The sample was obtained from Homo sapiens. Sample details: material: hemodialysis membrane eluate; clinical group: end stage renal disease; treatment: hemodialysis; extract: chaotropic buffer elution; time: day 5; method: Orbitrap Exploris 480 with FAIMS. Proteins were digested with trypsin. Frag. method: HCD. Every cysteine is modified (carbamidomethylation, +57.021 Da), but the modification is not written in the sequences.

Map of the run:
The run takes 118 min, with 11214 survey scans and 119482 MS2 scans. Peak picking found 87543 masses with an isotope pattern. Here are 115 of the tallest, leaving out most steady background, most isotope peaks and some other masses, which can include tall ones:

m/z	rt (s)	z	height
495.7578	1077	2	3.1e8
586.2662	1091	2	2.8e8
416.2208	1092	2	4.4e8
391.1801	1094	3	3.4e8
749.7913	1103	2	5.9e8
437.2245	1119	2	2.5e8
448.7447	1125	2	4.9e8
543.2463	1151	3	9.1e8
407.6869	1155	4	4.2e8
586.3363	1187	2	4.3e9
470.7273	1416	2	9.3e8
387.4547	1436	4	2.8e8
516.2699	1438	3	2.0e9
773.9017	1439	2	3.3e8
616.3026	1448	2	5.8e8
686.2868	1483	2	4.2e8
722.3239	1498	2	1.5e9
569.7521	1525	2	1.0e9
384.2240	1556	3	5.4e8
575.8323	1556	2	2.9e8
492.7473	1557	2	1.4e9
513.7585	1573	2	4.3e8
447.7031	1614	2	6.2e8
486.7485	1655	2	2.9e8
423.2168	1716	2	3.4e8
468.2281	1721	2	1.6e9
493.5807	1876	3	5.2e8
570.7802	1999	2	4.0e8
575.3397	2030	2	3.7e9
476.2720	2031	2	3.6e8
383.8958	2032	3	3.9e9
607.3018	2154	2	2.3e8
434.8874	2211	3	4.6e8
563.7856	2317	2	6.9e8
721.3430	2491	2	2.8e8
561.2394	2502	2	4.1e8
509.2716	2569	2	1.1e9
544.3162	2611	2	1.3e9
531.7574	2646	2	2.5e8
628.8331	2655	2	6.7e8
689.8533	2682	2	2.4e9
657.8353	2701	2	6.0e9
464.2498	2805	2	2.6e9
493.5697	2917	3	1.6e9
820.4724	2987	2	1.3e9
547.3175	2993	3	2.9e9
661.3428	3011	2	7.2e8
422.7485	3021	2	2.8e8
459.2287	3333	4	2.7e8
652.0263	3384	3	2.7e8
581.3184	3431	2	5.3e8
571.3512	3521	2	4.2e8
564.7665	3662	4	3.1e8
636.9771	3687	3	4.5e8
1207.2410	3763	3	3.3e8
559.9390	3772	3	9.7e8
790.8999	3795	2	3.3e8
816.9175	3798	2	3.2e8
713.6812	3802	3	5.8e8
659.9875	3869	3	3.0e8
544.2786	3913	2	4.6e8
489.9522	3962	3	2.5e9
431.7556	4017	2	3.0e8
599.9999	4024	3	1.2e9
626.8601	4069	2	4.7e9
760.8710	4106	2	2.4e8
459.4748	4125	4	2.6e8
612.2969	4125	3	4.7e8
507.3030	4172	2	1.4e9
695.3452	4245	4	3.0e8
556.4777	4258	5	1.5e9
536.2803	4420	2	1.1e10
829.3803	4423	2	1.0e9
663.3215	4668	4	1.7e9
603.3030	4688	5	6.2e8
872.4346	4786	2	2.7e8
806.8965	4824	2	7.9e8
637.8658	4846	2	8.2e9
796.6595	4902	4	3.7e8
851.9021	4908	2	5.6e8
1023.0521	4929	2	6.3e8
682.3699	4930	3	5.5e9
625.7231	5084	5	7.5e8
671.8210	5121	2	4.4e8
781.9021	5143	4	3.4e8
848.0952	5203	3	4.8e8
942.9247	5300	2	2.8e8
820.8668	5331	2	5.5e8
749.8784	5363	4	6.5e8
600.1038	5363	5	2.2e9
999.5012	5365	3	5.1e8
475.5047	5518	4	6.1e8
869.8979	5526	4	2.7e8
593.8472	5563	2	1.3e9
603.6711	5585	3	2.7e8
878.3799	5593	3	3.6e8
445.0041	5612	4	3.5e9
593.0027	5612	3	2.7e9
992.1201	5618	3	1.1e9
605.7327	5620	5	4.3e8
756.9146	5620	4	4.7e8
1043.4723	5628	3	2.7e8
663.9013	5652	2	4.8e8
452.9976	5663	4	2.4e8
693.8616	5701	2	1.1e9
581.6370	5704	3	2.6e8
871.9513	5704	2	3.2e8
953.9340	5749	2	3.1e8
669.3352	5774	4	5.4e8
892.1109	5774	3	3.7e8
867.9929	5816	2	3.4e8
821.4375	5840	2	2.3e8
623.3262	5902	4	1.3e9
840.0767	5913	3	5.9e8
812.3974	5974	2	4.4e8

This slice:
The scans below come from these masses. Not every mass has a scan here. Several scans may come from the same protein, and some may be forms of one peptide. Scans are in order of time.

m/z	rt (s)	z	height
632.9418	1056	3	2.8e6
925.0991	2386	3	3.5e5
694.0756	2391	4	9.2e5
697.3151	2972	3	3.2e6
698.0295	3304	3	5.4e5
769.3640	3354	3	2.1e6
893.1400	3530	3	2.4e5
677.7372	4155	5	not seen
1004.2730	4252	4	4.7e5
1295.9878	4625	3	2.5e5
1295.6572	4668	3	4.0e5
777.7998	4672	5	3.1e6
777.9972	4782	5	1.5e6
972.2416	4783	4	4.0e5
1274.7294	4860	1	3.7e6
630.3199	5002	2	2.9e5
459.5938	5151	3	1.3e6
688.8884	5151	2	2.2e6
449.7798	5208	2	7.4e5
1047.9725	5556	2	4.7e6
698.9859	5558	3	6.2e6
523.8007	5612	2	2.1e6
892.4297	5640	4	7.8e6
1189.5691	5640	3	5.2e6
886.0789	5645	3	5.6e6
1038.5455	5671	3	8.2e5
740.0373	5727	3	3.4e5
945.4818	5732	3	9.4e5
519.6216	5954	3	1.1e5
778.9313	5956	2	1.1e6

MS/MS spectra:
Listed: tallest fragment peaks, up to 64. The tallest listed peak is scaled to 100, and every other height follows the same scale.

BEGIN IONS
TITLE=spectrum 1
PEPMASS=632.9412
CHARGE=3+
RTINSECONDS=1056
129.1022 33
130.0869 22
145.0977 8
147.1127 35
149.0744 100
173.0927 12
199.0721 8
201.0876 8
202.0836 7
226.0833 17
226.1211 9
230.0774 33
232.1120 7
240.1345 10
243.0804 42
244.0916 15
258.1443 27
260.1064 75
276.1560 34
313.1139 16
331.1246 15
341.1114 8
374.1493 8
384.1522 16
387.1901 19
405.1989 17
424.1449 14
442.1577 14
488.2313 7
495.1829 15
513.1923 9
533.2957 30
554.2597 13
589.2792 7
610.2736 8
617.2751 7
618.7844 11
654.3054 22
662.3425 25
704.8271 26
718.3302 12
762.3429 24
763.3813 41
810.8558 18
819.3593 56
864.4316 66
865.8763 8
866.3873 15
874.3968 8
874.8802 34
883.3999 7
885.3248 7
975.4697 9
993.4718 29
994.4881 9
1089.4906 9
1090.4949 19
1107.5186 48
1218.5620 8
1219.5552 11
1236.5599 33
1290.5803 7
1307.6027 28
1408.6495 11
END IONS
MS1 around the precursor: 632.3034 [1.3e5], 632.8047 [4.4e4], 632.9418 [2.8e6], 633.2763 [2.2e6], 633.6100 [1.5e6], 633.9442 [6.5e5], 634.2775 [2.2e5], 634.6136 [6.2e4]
Putative peptide: MQNDTAENETTEKEEK
How sure: 99%
Identified fragments:
260.1064 b2
864.4316 y7
819.3593 y14^2+
1107.5186 y9
243.0804 b2-NH3
763.3813 y6
147.1127 y1
276.1560 y2
874.8802 y15-NH3^2+
230.0774 int ND
1236.5599 y10
129.1022 y1-H2O
533.2957 y4
993.4718 y8
1307.6027 y11
258.1443 y2-H2O
704.8271 y12^2+
662.3425 y5
762.3429 y13^2+
654.3054 y11^2+
130.0869 y1-NH3
387.1901 y3-H2O
1090.4949 y9-NH3
810.8558 y14-NH3^2+
405.1989 y3
226.0833 int EN-H2O
313.1139 int NDT-H2O
244.0916 int EN
331.1246 int NDT
554.2597 y9^2+
173.0927 int TA
1219.5552 y10-NH3
618.7844 y10^2+
1408.6495 y12
1089.4906 y9-H2O
975.4697 y8-H2O
374.1493 b3
1218.5620 y10-H2O
145.0977 int TA-CO
874.3968 y15-H2O^2+
201.0876 int AE
610.2736 y10-NH3^2+
488.2313 y8-H2O^2+
202.0836 int ND-CO
232.1120 a2
1290.5803 y11-NH3
883.3999 y15^2+

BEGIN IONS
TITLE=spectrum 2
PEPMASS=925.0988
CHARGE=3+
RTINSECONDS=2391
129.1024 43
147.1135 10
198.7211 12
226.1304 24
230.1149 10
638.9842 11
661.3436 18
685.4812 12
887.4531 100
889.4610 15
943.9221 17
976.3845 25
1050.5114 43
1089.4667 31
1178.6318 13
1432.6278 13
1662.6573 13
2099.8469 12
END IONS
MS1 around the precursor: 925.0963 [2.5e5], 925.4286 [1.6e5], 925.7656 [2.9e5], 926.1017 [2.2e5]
Putative peptide: GVGSDRCEDITQNYKYPEGSLQEK
How sure: 90%
Identified fragments:
887.4531 y8
129.1024 a2
1050.5114 y9
1089.4667 b10
976.3845 b9
661.3436 y6
943.9221 b16^2+
1432.6278 b13
230.1149 int TQ
147.1135 y1

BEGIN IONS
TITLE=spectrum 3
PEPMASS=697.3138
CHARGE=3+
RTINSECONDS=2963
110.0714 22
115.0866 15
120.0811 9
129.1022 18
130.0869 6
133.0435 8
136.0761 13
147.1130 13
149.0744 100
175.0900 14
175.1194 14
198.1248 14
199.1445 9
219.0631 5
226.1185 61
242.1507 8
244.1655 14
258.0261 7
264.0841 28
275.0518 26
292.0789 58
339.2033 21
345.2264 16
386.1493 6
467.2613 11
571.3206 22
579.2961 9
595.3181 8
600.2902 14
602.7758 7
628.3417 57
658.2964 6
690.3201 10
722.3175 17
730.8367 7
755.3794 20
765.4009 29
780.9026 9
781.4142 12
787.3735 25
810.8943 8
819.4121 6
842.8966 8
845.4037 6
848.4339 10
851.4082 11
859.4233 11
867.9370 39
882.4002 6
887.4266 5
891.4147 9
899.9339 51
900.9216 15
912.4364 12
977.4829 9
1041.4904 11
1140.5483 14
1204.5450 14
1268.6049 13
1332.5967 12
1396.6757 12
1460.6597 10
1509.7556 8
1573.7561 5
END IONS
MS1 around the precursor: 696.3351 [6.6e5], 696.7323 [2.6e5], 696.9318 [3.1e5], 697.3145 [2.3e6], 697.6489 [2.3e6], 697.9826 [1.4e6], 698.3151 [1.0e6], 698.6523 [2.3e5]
Putative peptide: MCPQLQQYEM[+15.9949]HGPEGLR
How sure: 99%
Identified fragments:
226.1185 int PQ
292.0789 b2
628.3417 y6
899.9339 y15^2+
867.9370 y15-CH4SO^2+
765.4009 y7
264.0841 a2
787.3735 y13^2+
110.0714 immonium H
571.3206 y5
339.2033 int PQL
755.3794 y13-CH4SO^2+
722.3175 y12-NH3^2+
345.2264 y3
1140.5483 y10-CH4SO
1204.5450 y10
175.1194 y1
600.2902 y15^3+
198.1248 int PQ-CO
1268.6049 y11-CH4SO
136.0761 immonium Y
912.4364 y8
1332.5967 y11
467.2613 int PQLQ
851.4082 y14^2+
1041.4904 y9
1460.6597 y12
848.4339 y8-CH4SO
977.4829 y9-CH4SO
891.4147 y15-NH3^2+
842.8966 y14-NH3^2+
595.3181 int PQLQQ
1509.7556 y13-CH4SO
133.0435 immonium C(cam)
242.1507 int QL
730.8367 y12^2+
602.7758 y10^2+
386.1493 int CPQ
658.2964 y11-NH3^2+
819.4121 y14-CH4SO^2+
1573.7561 y13

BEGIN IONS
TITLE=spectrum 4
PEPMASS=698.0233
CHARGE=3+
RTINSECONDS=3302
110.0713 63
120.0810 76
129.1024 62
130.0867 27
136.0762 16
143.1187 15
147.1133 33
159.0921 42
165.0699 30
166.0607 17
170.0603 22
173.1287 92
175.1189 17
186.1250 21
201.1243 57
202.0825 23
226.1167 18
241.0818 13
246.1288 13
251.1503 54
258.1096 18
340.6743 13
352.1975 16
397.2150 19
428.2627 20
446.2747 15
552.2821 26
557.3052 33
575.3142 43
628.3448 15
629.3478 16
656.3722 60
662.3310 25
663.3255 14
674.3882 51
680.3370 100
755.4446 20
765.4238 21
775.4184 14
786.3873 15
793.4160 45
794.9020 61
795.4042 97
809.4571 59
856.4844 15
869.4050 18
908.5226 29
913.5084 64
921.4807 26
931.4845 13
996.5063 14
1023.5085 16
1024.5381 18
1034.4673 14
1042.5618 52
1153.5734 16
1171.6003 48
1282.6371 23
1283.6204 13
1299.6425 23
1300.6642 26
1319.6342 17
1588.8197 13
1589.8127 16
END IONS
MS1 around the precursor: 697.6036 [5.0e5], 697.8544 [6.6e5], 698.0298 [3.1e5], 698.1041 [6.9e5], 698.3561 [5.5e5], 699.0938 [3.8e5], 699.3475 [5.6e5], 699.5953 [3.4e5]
Putative peptide: no confident match

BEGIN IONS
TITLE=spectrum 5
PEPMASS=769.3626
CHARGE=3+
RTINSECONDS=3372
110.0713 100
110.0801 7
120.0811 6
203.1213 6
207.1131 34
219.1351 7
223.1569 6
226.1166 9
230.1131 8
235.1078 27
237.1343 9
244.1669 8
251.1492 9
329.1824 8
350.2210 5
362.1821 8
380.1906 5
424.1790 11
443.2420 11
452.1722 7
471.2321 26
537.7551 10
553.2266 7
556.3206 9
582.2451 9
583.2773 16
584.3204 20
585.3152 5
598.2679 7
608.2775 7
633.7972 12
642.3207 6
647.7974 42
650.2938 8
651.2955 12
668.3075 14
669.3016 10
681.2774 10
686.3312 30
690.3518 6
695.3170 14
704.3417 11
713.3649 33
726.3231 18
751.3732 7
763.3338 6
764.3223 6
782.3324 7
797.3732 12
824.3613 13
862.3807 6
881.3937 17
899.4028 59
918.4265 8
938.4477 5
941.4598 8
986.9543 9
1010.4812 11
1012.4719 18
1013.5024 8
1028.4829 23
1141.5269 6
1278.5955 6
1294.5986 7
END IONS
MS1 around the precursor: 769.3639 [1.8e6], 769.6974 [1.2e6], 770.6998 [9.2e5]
Putative peptide: SFVHLEPMSHELPCGHTQTV
How sure: 99%
Identified fragments:
110.0713 immonium H
899.4028 y8
647.7974 b11^2+
207.1131 a2
713.3649 b6
235.1078 b2
471.2321 b4
1028.4829 b9
584.3204 b5
1012.4719 y9
881.3937 y8-H2O
583.2773 b10^2+
695.3170 int PMSHEL
797.3732 y14^2+
443.2420 a4
1010.4812 b9-H2O
704.3417 b12^2+
681.2774 int PCGHTQ
556.3206 a5
986.9543 y17^2+
237.1343 int VH
251.1492 int HL
941.4598 b8
230.1131 int TQ
329.1824 y3-H2O
362.1821 int HLE-H2O
918.4265 y16^2+
219.1351 y2
452.1722 int PCGH
1294.5986 b11
642.3207 y6
120.0811 immonium F
1141.5269 y10
223.1569 int HL-CO
1278.5955 y11
350.2210 int VHL
380.1906 int HLE

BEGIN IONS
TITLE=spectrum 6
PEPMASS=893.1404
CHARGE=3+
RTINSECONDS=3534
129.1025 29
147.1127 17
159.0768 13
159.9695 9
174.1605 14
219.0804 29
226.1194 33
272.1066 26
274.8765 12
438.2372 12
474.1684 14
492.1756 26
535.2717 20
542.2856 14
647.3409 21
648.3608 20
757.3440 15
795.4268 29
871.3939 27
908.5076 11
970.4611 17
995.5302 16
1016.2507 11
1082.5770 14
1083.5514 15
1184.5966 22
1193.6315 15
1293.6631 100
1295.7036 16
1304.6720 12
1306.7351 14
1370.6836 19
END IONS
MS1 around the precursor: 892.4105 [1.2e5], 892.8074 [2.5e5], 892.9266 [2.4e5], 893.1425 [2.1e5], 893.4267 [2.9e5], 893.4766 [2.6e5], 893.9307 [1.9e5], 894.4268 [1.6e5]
Putative peptide: APSSLPLRGDAQISVTLVNHSEQEK selected as M+1
How sure: 90%
Identified fragments:
129.1025 y1-H2O
871.3939 y7
1184.5966 y10
648.3608 b7-H2O
1370.6836 y12
970.4611 y8
147.1127 y1
1193.6315 b12
1083.5514 y9
757.3440 y6
542.2856 y9^2+
1306.7351 b13
438.2372 b5-H2O

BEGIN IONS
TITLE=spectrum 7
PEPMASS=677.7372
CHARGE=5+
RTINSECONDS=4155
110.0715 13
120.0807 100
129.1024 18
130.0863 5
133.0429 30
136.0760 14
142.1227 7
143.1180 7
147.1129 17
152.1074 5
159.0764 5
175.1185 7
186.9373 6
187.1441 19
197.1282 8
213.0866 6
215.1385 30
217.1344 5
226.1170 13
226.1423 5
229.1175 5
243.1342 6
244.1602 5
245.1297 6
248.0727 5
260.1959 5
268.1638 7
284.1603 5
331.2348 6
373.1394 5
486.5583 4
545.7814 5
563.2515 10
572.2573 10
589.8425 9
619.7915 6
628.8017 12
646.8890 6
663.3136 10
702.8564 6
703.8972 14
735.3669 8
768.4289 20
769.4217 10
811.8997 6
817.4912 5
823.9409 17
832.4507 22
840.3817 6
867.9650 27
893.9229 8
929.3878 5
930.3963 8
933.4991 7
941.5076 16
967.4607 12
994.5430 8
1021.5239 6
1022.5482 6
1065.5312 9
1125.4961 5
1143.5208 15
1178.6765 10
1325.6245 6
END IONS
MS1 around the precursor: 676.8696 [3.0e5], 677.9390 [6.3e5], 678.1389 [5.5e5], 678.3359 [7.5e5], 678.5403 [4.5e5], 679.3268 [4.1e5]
Putative peptide: LTAMATHSESNLSCFAQEDIAICRPHLAIK
How sure: 90%
Identified fragments:
120.0807 immonium F
133.0429 immonium C(cam)
215.1385 b2
867.9650 y15^2+
832.4507 y14^2+
768.4289 y13^2+
187.1441 a2
129.1024 y1-H2O
147.1129 y1
823.9409 y14-NH3^2+
941.5076 y16^2+
1143.5208 b11
703.8972 y12^2+
110.0715 immonium H
628.8017 b12^2+
663.3136 b13-H2O^2+
1178.6765 y10
572.2573 b11^2+
563.2515 b11-H2O^2+
589.8425 y10^2+
994.5430 y8
197.1282 b2-H2O
268.1638 b3-H2O
1325.6245 b13-H2O
331.2348 y3
1021.5239 y17^2+
619.7915 b12-H2O^2+
229.1175 int DI
130.0863 y1-NH3
1125.4961 b11-H2O
817.4912 y7-NH3
260.1959 y2

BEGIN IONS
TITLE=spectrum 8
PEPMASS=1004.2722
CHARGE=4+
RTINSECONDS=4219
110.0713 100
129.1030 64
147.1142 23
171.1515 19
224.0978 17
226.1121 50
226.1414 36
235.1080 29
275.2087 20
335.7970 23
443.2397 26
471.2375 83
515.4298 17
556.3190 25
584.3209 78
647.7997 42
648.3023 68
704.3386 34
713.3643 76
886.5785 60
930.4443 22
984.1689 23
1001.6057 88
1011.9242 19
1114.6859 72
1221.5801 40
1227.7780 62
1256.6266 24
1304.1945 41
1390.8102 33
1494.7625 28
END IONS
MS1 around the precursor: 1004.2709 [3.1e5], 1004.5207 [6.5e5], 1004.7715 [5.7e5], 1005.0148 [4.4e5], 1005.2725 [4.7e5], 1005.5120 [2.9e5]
Against scan 5, this peptide measures about 1707.99 Da heavier. The peaks in common include scan 5's b2, b4, b5, b6, b11^2+ and b12^2+.
Putative peptide: SFVHLEPMSHELPCGHTQTVQAHYILN[+0.9840]GGTLLGLKK
How sure: 90%
Identified fragments:
110.0713 immonium H
1001.6057 y10
471.2375 b4
584.3209 b5
713.3643 b6
1114.6859 y11
129.1030 y1-H2O
1227.7780 y12
886.5785 y9
647.7997 b11^2+
1304.1945 y24^2+
704.3386 b12^2+
235.1080 b2
443.2397 a4
147.1142 y1
275.2087 y2

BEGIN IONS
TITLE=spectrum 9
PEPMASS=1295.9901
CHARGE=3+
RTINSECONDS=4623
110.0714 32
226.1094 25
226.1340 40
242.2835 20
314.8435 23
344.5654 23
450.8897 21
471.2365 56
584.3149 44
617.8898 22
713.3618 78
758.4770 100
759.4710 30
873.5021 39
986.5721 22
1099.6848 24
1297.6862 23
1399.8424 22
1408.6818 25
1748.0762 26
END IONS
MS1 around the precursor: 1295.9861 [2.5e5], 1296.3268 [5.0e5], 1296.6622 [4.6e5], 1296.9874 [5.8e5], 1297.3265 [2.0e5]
Relative to scan 8, this peptide measures about 128.11 Da lighter. Recurring here: scan 8's b4, b5 and b6. Moved by the same mass: that scan's y9 to 758.4770 (y8 here), y10 to 873.5021 (y9 here), y11 to 986.5721 (y10 here), y12 to 1099.6848 (y11 here).
Putative peptide: SFVHLEPMSHELPCGHTQTVQAHYILN[+0.9840]GGTLLGLK
How sure: 60%
Identified fragments:
758.4770 y8
713.3618 b6
471.2365 b4
584.3149 b5
873.5021 y9
110.0714 immonium H
1099.6848 y11
986.5721 y10

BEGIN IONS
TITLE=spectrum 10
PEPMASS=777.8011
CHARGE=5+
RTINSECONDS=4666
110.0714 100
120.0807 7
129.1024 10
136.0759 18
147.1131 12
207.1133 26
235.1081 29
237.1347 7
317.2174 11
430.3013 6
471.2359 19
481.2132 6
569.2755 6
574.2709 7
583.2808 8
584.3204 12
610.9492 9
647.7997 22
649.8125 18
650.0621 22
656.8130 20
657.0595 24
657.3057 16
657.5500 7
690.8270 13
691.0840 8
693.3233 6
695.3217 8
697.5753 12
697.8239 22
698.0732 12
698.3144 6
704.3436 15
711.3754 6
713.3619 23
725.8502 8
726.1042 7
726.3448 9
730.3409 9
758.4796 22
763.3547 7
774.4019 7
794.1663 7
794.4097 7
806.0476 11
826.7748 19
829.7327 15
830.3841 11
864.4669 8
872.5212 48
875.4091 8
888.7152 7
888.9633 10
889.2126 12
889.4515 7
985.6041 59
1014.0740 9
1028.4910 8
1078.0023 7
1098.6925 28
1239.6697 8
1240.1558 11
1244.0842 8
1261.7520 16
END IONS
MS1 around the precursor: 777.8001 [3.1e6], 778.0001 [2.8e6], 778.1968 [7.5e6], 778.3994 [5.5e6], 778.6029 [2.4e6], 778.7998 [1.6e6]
Relative to scan 5, this peptide measures about 1578.90 Da heavier. Recurring here: scan 5's b2, b4, b5, b6, b9, b10^2+, b11^2+ and b12^2+.
Putative peptide: SFVHLEPMSHELPCGHTQTVQAHYILNGGTLLGLK
How sure: 99%
Identified fragments:
110.0714 immonium H
985.6041 y10
872.5212 y9
235.1081 b2
1098.6925 y11
207.1133 a2
713.3619 b6
647.7997 b11^2+
758.4796 y8
471.2359 b4
826.7748 y23^3+
136.0759 immonium Y
1261.7520 y12
829.7327 b22^3+
704.3436 b12^2+
584.3204 b5
147.1131 y1
317.2174 y3
806.0476 b21^3+
129.1024 y1-H2O
1014.0740 y19^2+
730.3409 b19^3+
875.4091 b23^3+
583.2808 b10^2+
864.4669 y24^3+
1028.4910 b9
695.3217 int PMSHEL
1244.0842 b22^2+
1239.6697 y23^2+
237.1347 int VH
794.4097 y22^3+
763.3547 b20^3+
774.4019 p-NH3^5+
120.0807 immonium F
574.2709 b10-H2O^2+
430.3013 y4

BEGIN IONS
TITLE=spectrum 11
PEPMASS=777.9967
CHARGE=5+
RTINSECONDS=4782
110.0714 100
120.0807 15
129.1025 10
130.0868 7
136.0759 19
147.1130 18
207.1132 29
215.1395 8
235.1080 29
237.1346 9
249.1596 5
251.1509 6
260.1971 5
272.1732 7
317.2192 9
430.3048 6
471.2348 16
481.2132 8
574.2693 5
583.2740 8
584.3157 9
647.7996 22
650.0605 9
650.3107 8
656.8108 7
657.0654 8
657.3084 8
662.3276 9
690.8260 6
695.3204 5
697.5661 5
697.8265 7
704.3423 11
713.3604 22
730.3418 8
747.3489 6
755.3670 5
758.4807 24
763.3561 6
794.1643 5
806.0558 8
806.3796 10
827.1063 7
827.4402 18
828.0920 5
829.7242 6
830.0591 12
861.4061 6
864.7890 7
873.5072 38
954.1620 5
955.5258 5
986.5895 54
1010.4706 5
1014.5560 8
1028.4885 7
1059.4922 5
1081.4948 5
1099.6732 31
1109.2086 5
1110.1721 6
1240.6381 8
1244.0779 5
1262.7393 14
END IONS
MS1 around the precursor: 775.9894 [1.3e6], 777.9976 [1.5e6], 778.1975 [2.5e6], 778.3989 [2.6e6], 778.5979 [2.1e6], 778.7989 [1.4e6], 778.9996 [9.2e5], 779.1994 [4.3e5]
Against scan 10, this peptide measures about 0.98 Da heavier. The peaks in common include that scan's b20^3+, b21^3+, b22^2+, b22^3+, y1, y3, y4 and y8. Shifted by that mass, divided by the ion's charge: that scan's y9 to 873.5072, y10 to 986.5895, y11 to 1099.6732, y12 to 1262.7393, y19^2+ to 1014.5560.
Putative peptide: SFVHLEPMSHELPCGHTQTVQAHYILN[+0.9840]GGTLLGLK
How sure: 99%
Identified fragments:
110.0714 immonium H
986.5895 y10
873.5072 y9
1099.6732 y11
235.1080 b2
207.1132 a2
758.4807 y8
647.7996 b11^2+
713.3604 b6
136.0759 immonium Y
827.4402 y23^3+ 13C
147.1130 y1
471.2348 b4
120.0807 immonium F
1262.7393 y12
830.0591 b22^3+ 13C
704.3423 b12^2+
129.1025 y1-H2O
317.2192 y3
237.1346 int VH
584.3157 b5
806.0558 b21^3+
215.1395 int TL
1014.5560 y19^2+
583.2740 b10^2+
730.3418 b19^3+
1028.4885 b9
827.1063 y23^3+
864.7890 y24^3+
130.0868 y1-NH3
251.1509 int HL
763.3561 b20^3+
430.3048 y4
861.4061 b15^2+
829.7242 b22^3+
260.1971 y2
955.5258 y18-NH3^2+
1081.4948 b29^3+
1244.0779 b22^2+
695.3204 int PMSHEL
574.2693 b10-H2O^2+
1010.4706 b9-H2O

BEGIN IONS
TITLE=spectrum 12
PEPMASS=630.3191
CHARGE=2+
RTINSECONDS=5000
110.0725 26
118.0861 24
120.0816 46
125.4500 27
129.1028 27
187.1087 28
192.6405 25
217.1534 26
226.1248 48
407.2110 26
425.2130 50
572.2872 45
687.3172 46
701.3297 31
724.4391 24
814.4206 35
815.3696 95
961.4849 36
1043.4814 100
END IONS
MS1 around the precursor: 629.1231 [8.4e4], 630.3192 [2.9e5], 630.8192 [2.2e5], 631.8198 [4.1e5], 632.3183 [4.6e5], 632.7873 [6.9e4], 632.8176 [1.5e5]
Putative peptide: HSSIFDQLDVV
How sure: 99%
Identified fragments:
1043.4814 b9
815.3696 b7
425.2130 b4
120.0816 immonium F
687.3172 b6
572.2872 b5
407.2110 b4-H2O
110.0725 immonium H
217.1534 y2
118.0861 y1

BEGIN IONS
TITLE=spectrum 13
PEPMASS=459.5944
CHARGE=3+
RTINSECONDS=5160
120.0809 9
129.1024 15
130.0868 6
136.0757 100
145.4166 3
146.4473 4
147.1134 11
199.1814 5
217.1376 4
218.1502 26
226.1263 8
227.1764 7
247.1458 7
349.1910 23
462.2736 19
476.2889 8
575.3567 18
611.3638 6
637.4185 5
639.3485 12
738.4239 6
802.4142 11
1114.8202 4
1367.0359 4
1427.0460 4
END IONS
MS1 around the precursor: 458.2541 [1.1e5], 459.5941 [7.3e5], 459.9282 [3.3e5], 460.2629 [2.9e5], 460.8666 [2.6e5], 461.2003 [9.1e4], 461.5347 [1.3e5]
Putative peptide: KLSFYYLIMAK
How sure: 99%
Identified fragments:
136.0757 immonium Y
218.1502 y2
349.1910 y3
462.2736 y4
575.3567 y5
129.1024 y1-H2O
639.3485 b5
147.1134 y1
802.4142 b6
120.0809 immonium F
476.2889 b4
227.1764 int LI
738.4239 y6
130.0868 y1-NH3
199.1814 int LI-CO

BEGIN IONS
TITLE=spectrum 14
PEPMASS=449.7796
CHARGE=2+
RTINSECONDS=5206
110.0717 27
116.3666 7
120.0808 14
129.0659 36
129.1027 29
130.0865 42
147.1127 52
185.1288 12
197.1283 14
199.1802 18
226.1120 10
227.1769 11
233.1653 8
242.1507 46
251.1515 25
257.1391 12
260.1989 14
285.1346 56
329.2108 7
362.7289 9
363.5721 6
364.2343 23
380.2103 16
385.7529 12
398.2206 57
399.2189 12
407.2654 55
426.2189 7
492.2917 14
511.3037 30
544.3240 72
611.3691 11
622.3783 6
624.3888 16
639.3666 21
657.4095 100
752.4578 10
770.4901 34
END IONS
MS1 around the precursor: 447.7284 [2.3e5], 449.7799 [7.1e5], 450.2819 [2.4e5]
Putative peptide: GALLHFLK
How sure: 99%
Identified fragments:
657.4095 y5
544.3240 y4
398.2206 int LHF
285.1346 int HF
407.2654 y3
147.1127 y1
242.1507 b3
130.0865 y1-NH3
129.0659 b2
770.4901 y6
511.3037 int LLHF
129.1027 y1-H2O
110.0717 immonium H
251.1515 int LH
364.2343 int LLH
639.3666 b6
199.1802 int LL-CO
120.0808 immonium F
260.1989 y2
492.2917 b5
257.1391 int HF-CO
385.7529 y6^2+
185.1288 int AL
227.1769 int LL
611.3691 a6
752.4578 b7
329.2108 y5^2+

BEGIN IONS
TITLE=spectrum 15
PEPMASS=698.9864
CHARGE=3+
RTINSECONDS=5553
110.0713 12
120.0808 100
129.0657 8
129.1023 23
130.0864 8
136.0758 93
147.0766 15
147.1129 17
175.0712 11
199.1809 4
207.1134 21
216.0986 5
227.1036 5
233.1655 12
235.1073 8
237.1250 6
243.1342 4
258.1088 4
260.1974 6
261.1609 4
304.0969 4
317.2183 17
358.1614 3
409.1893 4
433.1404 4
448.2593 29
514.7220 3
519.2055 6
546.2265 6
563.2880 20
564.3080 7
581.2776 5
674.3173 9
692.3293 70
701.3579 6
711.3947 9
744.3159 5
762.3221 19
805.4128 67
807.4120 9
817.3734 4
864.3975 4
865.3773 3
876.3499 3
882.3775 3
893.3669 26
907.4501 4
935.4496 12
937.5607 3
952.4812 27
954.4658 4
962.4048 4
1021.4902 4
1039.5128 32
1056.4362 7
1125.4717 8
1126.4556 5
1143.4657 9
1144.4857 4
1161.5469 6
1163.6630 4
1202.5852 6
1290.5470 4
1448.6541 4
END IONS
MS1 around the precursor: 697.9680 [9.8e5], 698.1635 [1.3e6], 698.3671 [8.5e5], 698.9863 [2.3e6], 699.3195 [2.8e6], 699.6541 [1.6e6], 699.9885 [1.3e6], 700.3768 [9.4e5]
Putative peptide: SSTNEKDMYSFLEDMGLK
How sure: 99%
Identified fragments:
120.0808 immonium F
136.0758 immonium Y
692.3293 y6
805.4128 y7
1039.5128 y9
448.2593 y4
952.4812 y8
893.3669 b8
129.1023 y1-H2O
207.1134 int SF-CO
563.2880 y5
762.3221 b7
147.1129 y1
317.2183 y3
147.0766 a2
935.4496 y8-NH3
233.1655 int FL-CO
175.0712 b2
674.3173 y6-H2O
1143.4657 b10
130.0864 y1-NH3
235.1073 int SF
1056.4362 b9
519.2055 b5
260.1974 y2
1202.5852 y10
216.0986 int TN
744.3159 b7-H2O
258.1088 b3-H2O
1448.6541 y12
304.0969 int DMG
243.1342 int LE
433.1404 int EDMG
261.1609 int FL
358.1614 int LED
876.3499 b8-NH3
865.3773 a8

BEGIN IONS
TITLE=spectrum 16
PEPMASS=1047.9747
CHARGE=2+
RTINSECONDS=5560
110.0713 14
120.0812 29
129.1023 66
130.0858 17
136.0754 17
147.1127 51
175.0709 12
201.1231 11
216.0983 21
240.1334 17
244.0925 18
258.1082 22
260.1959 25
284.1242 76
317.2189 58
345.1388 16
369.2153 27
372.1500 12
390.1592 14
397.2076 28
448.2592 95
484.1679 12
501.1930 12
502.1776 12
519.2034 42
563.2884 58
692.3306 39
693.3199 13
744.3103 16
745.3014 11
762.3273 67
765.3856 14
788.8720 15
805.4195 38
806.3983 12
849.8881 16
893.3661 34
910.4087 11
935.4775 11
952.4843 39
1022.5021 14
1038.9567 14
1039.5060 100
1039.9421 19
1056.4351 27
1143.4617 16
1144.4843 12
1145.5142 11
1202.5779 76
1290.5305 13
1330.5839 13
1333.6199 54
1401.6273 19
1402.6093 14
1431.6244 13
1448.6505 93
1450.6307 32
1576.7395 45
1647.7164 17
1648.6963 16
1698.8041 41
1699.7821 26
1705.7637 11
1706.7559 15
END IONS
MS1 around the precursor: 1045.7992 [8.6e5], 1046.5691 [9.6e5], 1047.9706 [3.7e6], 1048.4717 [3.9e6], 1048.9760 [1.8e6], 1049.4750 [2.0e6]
Same neutral mass as scan 15, in a different charge state and at about the same time. Shared peaks include that scan's y4, y5, y6, y7, y8, y9, y10 and y12.
Putative peptide: SSTNEKDMYSFLEDMGLK
How sure: 99%
Identified fragments:
1039.5060 y9
448.2592 y4
1448.6505 y12
1202.5779 y10
762.3273 b7
129.1023 y1-H2O
563.2884 y5
317.2189 y3
1333.6199 y11
147.1127 y1
1576.7395 y13
519.2034 b5
692.3306 y6
952.4843 y8
805.4195 y7
893.3661 b8
120.0812 immonium F
1056.4351 b9
260.1959 y2
258.1082 b3-H2O
216.0983 int TN
244.0925 int NE
130.0858 y1-NH3
136.0754 immonium Y
744.3103 b7-H2O
345.1388 int TNE
1143.4617 b10
788.8720 y13^2+
1706.7559 y14 13C
390.1592 b4
1038.9567 p-H2O^2+
1022.5021 y9-NH3
1431.6244 y12-NH3
1290.5305 b11
175.0709 b2
502.1776 b5-NH3
501.1930 b5-H2O
372.1500 b4-H2O
910.4087 y15^2+
1705.7637 y14
745.3014 b7-NH3

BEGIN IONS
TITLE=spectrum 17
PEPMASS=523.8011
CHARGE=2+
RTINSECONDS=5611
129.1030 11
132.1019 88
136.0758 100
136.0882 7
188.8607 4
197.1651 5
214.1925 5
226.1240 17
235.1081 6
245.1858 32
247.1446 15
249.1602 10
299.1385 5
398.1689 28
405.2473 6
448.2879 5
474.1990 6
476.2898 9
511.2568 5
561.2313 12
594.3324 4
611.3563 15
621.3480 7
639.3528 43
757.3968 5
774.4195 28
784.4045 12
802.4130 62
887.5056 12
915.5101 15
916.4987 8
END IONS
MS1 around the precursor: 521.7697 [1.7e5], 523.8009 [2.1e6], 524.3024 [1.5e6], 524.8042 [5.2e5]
Against scan 13, the neutral mass is about 330.17 Da lighter. The peaks in common include scan 13's b4, b5 and b6. Shifted by that mass: scan 13's y4 to 132.1019 (y1 here), y5 to 245.1858 (y2 here).
Putative peptide: KLSFYYLI
How sure: 95%
Identified fragments:
136.0758 immonium Y
132.1019 y1
802.4130 b6
639.3528 b5
245.1858 y2
774.4195 a6
398.1689 int SFY
611.3563 a5
915.5101 b7
784.4045 b6-H2O
561.2313 int SFYY
887.5056 a7
476.2898 b4
621.3480 b5-H2O
235.1081 int SF
214.1925 a2
511.2568 int LSFY

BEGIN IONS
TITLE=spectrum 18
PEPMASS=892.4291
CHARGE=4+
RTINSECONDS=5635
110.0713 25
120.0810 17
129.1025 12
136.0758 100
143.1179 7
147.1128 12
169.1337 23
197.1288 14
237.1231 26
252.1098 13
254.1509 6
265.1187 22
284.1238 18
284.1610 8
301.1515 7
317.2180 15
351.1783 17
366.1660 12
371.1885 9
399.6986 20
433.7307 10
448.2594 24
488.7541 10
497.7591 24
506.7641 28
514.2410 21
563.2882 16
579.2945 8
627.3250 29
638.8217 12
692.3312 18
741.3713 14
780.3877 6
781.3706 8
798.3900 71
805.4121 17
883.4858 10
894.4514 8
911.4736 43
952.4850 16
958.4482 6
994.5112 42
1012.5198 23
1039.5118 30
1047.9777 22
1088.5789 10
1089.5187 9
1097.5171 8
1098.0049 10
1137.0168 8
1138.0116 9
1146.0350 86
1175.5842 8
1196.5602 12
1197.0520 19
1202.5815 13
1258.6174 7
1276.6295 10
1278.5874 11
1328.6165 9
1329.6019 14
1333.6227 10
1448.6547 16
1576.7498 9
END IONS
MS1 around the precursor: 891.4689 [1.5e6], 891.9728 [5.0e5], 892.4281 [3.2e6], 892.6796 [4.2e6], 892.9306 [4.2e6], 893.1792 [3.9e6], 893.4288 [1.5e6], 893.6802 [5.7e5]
Relative to scan 15, the neutral mass is about 1471.75 Da heavier. The peaks in common include scan 15's y4, y5, y6, y7, y8, y9, y10 and y12.
Putative peptide: HNVYINGITYTPVSSTNEKDMYSFLEDMGLK
How sure: 99%
Identified fragments:
136.0758 immonium Y
1146.0350 y20^2+
798.3900 b7
911.4736 b8
994.5112 b9-H2O
1039.5118 y9
627.3250 b5
506.7641 b9^2+
237.1231 int TY-CO
110.0713 immonium H
497.7591 b9-H2O^2+
448.2594 y4
169.1337 int PV-CO
1012.5198 b9
265.1187 int TY
1047.9777 y18^2+
514.2410 b4
399.6986 b7^2+
1197.0520 y21^2+ 13C
692.3312 y6
805.4121 y7
351.1783 b3
120.0810 immonium F
952.4850 y8
563.2882 y5
1448.6547 y12
317.2180 y3
197.1288 int PV
741.3713 b6
1202.5815 y10
252.1098 b2
147.1128 y1
129.1025 y1-H2O
366.1660 int TYT
1196.5602 y21^2+
638.8217 b11^2+
1276.6295 b11
1333.6227 y11
883.4858 a8
371.1885 b6^2+
1328.6165 y23^2+
1576.7498 y13
894.4514 b8-NH3
1175.5842 b10
1097.5171 y19^2+
579.2945 b10-H2O^2+
284.1610 int PVS
1137.0168 y20-H2O^2+
781.3706 b7-NH3
1258.6174 b11-H2O
780.3877 b14^2+

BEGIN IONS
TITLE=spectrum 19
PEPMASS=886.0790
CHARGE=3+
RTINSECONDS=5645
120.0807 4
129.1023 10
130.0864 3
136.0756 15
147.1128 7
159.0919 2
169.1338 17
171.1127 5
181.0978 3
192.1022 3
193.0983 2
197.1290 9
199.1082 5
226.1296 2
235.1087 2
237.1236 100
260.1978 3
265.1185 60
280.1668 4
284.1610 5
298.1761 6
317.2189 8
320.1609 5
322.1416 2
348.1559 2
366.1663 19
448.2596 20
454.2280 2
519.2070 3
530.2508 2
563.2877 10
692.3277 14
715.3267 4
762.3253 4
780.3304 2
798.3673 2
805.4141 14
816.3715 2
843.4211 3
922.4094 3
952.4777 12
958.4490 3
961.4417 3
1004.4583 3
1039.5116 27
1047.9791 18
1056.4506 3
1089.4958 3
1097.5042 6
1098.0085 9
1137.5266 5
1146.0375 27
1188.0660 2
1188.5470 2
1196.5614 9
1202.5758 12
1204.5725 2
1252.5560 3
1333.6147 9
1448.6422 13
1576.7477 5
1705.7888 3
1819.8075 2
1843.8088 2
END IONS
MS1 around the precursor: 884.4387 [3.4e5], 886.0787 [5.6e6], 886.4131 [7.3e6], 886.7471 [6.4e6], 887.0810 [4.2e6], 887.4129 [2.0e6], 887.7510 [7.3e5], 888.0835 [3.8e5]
Compared with scan 15, the neutral mass is about 561.28 Da heavier. Recurring here: scan 15's y4, y5, y6, y7, y8, y9, y10 and y12.
Putative peptide: TYTPVSSTNEKDMYSFLEDMGLK
How sure: 99%
Identified fragments:
237.1236 a2
265.1185 b2
1039.5116 y9
1146.0375 y20^2+
448.2596 y4
366.1663 b3
1047.9791 y18^2+
169.1338 int PV-CO
136.0756 immonium Y
692.3277 y6
805.4141 y7
1448.6422 y12
952.4777 y8
1202.5758 y10
563.2877 y5
129.1023 y1-H2O
1098.0085 y19^2+ 13C
197.1290 int PV
1196.5614 y21^2+
1333.6147 y11
317.2189 y3
147.1128 y1
1097.5042 y19^2+
298.1761 int TPV
171.1127 int GL
1137.5266 y20-NH3^2+
1576.7477 y13
284.1610 int PVS
199.1082 int TP
120.0807 immonium F
280.1668 int TPV-H2O
130.0864 y1-NH3
1004.4583 y17^2+
260.1978 y2
181.0978 int TP-H2O
1705.7888 y14
1819.8075 y15
235.1087 int SF
348.1559 b3-H2O

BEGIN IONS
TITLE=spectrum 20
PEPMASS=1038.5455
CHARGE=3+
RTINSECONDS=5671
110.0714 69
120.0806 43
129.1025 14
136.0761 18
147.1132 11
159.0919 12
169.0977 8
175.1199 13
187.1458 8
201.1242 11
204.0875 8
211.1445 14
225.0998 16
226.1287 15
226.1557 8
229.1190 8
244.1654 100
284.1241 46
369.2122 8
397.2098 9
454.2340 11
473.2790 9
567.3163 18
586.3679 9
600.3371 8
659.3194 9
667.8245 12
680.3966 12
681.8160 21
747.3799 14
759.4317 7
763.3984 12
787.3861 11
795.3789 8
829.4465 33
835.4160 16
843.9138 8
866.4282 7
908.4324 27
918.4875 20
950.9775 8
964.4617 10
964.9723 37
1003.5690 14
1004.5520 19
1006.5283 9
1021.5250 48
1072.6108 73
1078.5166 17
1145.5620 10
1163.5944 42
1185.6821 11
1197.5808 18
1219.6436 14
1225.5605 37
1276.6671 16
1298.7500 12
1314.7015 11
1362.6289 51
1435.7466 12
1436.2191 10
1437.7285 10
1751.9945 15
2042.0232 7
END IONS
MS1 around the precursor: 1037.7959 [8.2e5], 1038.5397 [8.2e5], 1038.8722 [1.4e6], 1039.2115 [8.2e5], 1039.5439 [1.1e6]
Putative peptide: FRVVSMDENFHPLNELIPLVYIQDPK
How sure: 99%
Identified fragments:
244.1654 y2
1072.6108 y9
110.0714 immonium H
1362.6289 b11
1021.5250 b17^2+
120.0806 immonium F
1225.5605 b10
964.9723 b16^2+
908.4324 b15^2+
681.8160 b11^2+
136.0761 immonium Y
567.3163 int PLNEL
1197.5808 a10
1078.5166 b9
835.4160 b7
1751.9945 y15
129.1025 y1-H2O
211.1445 int PL
680.3966 int PLNELI
763.3984 y6
1298.7500 y11
1435.7466 b24^2+
454.2340 int PLNE
1185.6821 y10
147.1132 y1
964.4617 b8
473.2790 int PLVY
226.1557 y2-H2O
600.3371 y5
843.9138 b14^2+
2042.0232 b17

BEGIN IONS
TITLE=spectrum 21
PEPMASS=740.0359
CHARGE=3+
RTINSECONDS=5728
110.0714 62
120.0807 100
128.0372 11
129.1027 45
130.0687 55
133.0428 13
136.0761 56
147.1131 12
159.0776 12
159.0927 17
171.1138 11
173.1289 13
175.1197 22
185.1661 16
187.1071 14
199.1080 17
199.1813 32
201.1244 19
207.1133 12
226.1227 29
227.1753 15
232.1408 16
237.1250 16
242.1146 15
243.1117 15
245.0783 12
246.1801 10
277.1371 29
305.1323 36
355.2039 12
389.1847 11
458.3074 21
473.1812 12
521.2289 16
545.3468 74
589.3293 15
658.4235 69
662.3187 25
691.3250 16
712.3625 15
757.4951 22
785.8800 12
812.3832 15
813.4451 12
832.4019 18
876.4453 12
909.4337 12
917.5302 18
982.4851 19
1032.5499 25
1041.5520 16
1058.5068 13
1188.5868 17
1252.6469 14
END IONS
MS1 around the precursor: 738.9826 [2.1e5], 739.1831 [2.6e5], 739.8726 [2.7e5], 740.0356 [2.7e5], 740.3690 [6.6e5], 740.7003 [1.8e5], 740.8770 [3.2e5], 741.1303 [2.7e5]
Putative peptide: SLQNSLDAPMEDCVISILGR
How sure: 90%
Identified fragments:
545.3468 y5
658.4235 y6
1032.5499 y9
757.4951 y7
175.1197 y1
458.3074 y4
201.1244 b2
917.5302 y8
232.1408 y2
812.3832 b8-NH3
133.0428 immonium C(cam)
173.1289 a2
909.4337 b9-NH3

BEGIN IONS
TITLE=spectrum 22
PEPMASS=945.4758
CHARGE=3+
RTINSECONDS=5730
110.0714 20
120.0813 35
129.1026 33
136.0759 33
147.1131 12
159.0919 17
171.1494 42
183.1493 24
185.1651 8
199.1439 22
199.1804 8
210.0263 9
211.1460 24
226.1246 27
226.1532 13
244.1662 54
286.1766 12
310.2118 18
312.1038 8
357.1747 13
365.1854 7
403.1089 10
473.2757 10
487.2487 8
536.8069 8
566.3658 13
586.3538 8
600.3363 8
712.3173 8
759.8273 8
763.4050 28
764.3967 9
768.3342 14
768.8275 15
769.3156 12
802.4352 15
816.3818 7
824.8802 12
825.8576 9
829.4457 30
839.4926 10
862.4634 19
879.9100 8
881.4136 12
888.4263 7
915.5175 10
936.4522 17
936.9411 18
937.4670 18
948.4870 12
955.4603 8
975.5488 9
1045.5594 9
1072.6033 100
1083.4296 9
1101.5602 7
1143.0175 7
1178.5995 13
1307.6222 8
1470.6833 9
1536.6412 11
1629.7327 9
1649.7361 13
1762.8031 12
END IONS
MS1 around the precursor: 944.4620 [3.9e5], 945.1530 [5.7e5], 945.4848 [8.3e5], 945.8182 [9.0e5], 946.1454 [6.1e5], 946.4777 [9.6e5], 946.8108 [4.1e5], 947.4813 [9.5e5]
Compared with scan 20, the neutral mass is about 279.21 Da lighter. Shared peaks include that scan's y1, y2, y5, y6 and y9. Moved by the same mass, divided by the ion's charge: scan 20's b11 to 1083.4296 (b9 here), b15^2+ to 768.8275 (b13^2+ here), b17 to 1762.8031 (b15 here).
Putative peptide: VVSMDENFHPLNELIPLVYIQDPK with an aluminium ion in place of three protons (+23.958 Da); the site is not settled
How sure: 90%
Identified fragments:
1072.6033 y9
244.1662 y2
171.1494 a2
120.0813 immonium F
136.0759 immonium Y
129.1026 y1-H2O
763.4050 y6
211.1460 int PL
183.1493 int PL-CO
199.1439 b2
110.0714 immonium H
862.4634 y7
310.2118 int PLV
768.8275 b13^2+
357.1747 int LNE
226.1532 y2-H2O
1649.7361 b14
147.1131 y1
286.1766 b3
1762.8031 b15
1536.6412 b13
473.2757 int PLVY
1083.4296 b9
975.5488 y8
759.8273 b13-H2O^2+
487.2487 y4
600.3363 y5
536.8069 y9^2+

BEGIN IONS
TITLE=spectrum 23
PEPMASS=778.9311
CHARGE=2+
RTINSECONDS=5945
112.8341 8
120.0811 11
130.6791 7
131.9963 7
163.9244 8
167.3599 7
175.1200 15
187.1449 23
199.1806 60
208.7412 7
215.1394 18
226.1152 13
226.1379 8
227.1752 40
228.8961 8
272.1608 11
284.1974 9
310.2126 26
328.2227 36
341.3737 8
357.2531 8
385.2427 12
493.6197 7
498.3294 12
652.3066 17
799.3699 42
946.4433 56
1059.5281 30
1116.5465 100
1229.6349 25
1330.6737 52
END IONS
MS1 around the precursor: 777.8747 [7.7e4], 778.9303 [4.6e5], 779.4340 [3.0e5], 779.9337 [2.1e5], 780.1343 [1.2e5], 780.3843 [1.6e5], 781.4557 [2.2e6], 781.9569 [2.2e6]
Putative peptide: IITIGLFFSNFER
How sure: 99%
Identified fragments:
1116.5465 y9
199.1806 a2
946.4433 y7
1330.6737 y11
799.3699 y6
227.1752 b2
328.2227 b3
1059.5281 y8
310.2126 b3-H2O
1229.6349 y10
187.1449 int IT-CO
215.1394 int IT
652.3066 y5
175.1200 y1
385.2427 int ITIG
498.3294 b5
272.1608 int TIG
120.0811 immonium F
284.1974 int IGL

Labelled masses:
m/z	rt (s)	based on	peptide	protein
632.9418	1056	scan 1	MQNDTAENETTEKEEK	CALD1
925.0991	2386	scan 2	GVGSDRCEDITQNYKYPEGSLQEK	EPB42
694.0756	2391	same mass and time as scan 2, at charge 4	GVGSDRCEDITQNYKYPEGSLQEK	EPB42
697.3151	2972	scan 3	MCPQLQQYEM[+15.9949]HGPEGLR	A2M
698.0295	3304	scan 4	not assigned	-
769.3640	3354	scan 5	SFVHLEPMSHELPCGHTQTV	A2M
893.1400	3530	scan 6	APSSLPLRGDAQISVTLVNHSEQEK selected as M+1	EPB42
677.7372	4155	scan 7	LTAMATHSESNLSCFAQEDIAICRPHLAIK	EPB42
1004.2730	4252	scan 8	SFVHLEPMSHELPCGHTQTVQAHYILN[+0.9840]GGTLLGLKK	A2M
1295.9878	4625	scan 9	SFVHLEPMSHELPCGHTQTVQAHYILN[+0.9840]GGTLLGLK (uncertain)	A2M, if the peptide is right
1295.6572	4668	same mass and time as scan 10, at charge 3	SFVHLEPMSHELPCGHTQTVQAHYILNGGTLLGLK	A2M
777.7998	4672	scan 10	SFVHLEPMSHELPCGHTQTVQAHYILNGGTLLGLK	A2M
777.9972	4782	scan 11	SFVHLEPMSHELPCGHTQTVQAHYILN[+0.9840]GGTLLGLK	A2M
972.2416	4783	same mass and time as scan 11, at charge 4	SFVHLEPMSHELPCGHTQTVQAHYILN[+0.9840]GGTLLGLK	A2M
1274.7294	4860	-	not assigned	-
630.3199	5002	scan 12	HSSIFDQLDVV	MPP1
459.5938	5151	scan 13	KLSFYYLIMAK	A2M
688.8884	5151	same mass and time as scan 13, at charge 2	KLSFYYLIMAK	A2M
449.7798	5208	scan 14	GALLHFLK	EPB42
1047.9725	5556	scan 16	SSTNEKDMYSFLEDMGLK	A2M
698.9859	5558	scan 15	SSTNEKDMYSFLEDMGLK	A2M
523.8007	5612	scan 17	KLSFYYLI	A2M
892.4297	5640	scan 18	HNVYINGITYTPVSSTNEKDMYSFLEDMGLK	A2M
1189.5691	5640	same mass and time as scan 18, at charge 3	HNVYINGITYTPVSSTNEKDMYSFLEDMGLK	A2M
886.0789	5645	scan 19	TYTPVSSTNEKDMYSFLEDMGLK	A2M
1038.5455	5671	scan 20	FRVVSMDENFHPLNELIPLVYIQDPK	A2M
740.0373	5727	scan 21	SLQNSLDAPMEDCVISILGR	EPB42
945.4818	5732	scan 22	VVSMDENFHPLNELIPLVYIQDPK, carrying an aluminium ion in place of three protons (+23.958 Da) at an undetermined site	A2M
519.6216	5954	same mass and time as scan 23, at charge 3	IITIGLFFSNFER	EPB42
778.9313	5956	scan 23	IITIGLFFSNFER	EPB42

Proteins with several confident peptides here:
- Scans 2, 6, 7, 14, 21 and 23: 6 peptides of Protein 4.2 (EPB42, P16452). These scans cover residues 216-223, 422-445, 481-505, 542-554, 564-593 and 609-628 of its 691 residues.
- Scans 3, 5, 8, 10, 11, 13, 15, 16, 17, 18, 19, 20 and 22: 11 peptides of Alpha-2-macroglobulin (A2M, P01023). These scans cover residues 146-171, 457-502, 646-676 and 688-704 of its 1474 residues. Scan 9 may belong here too.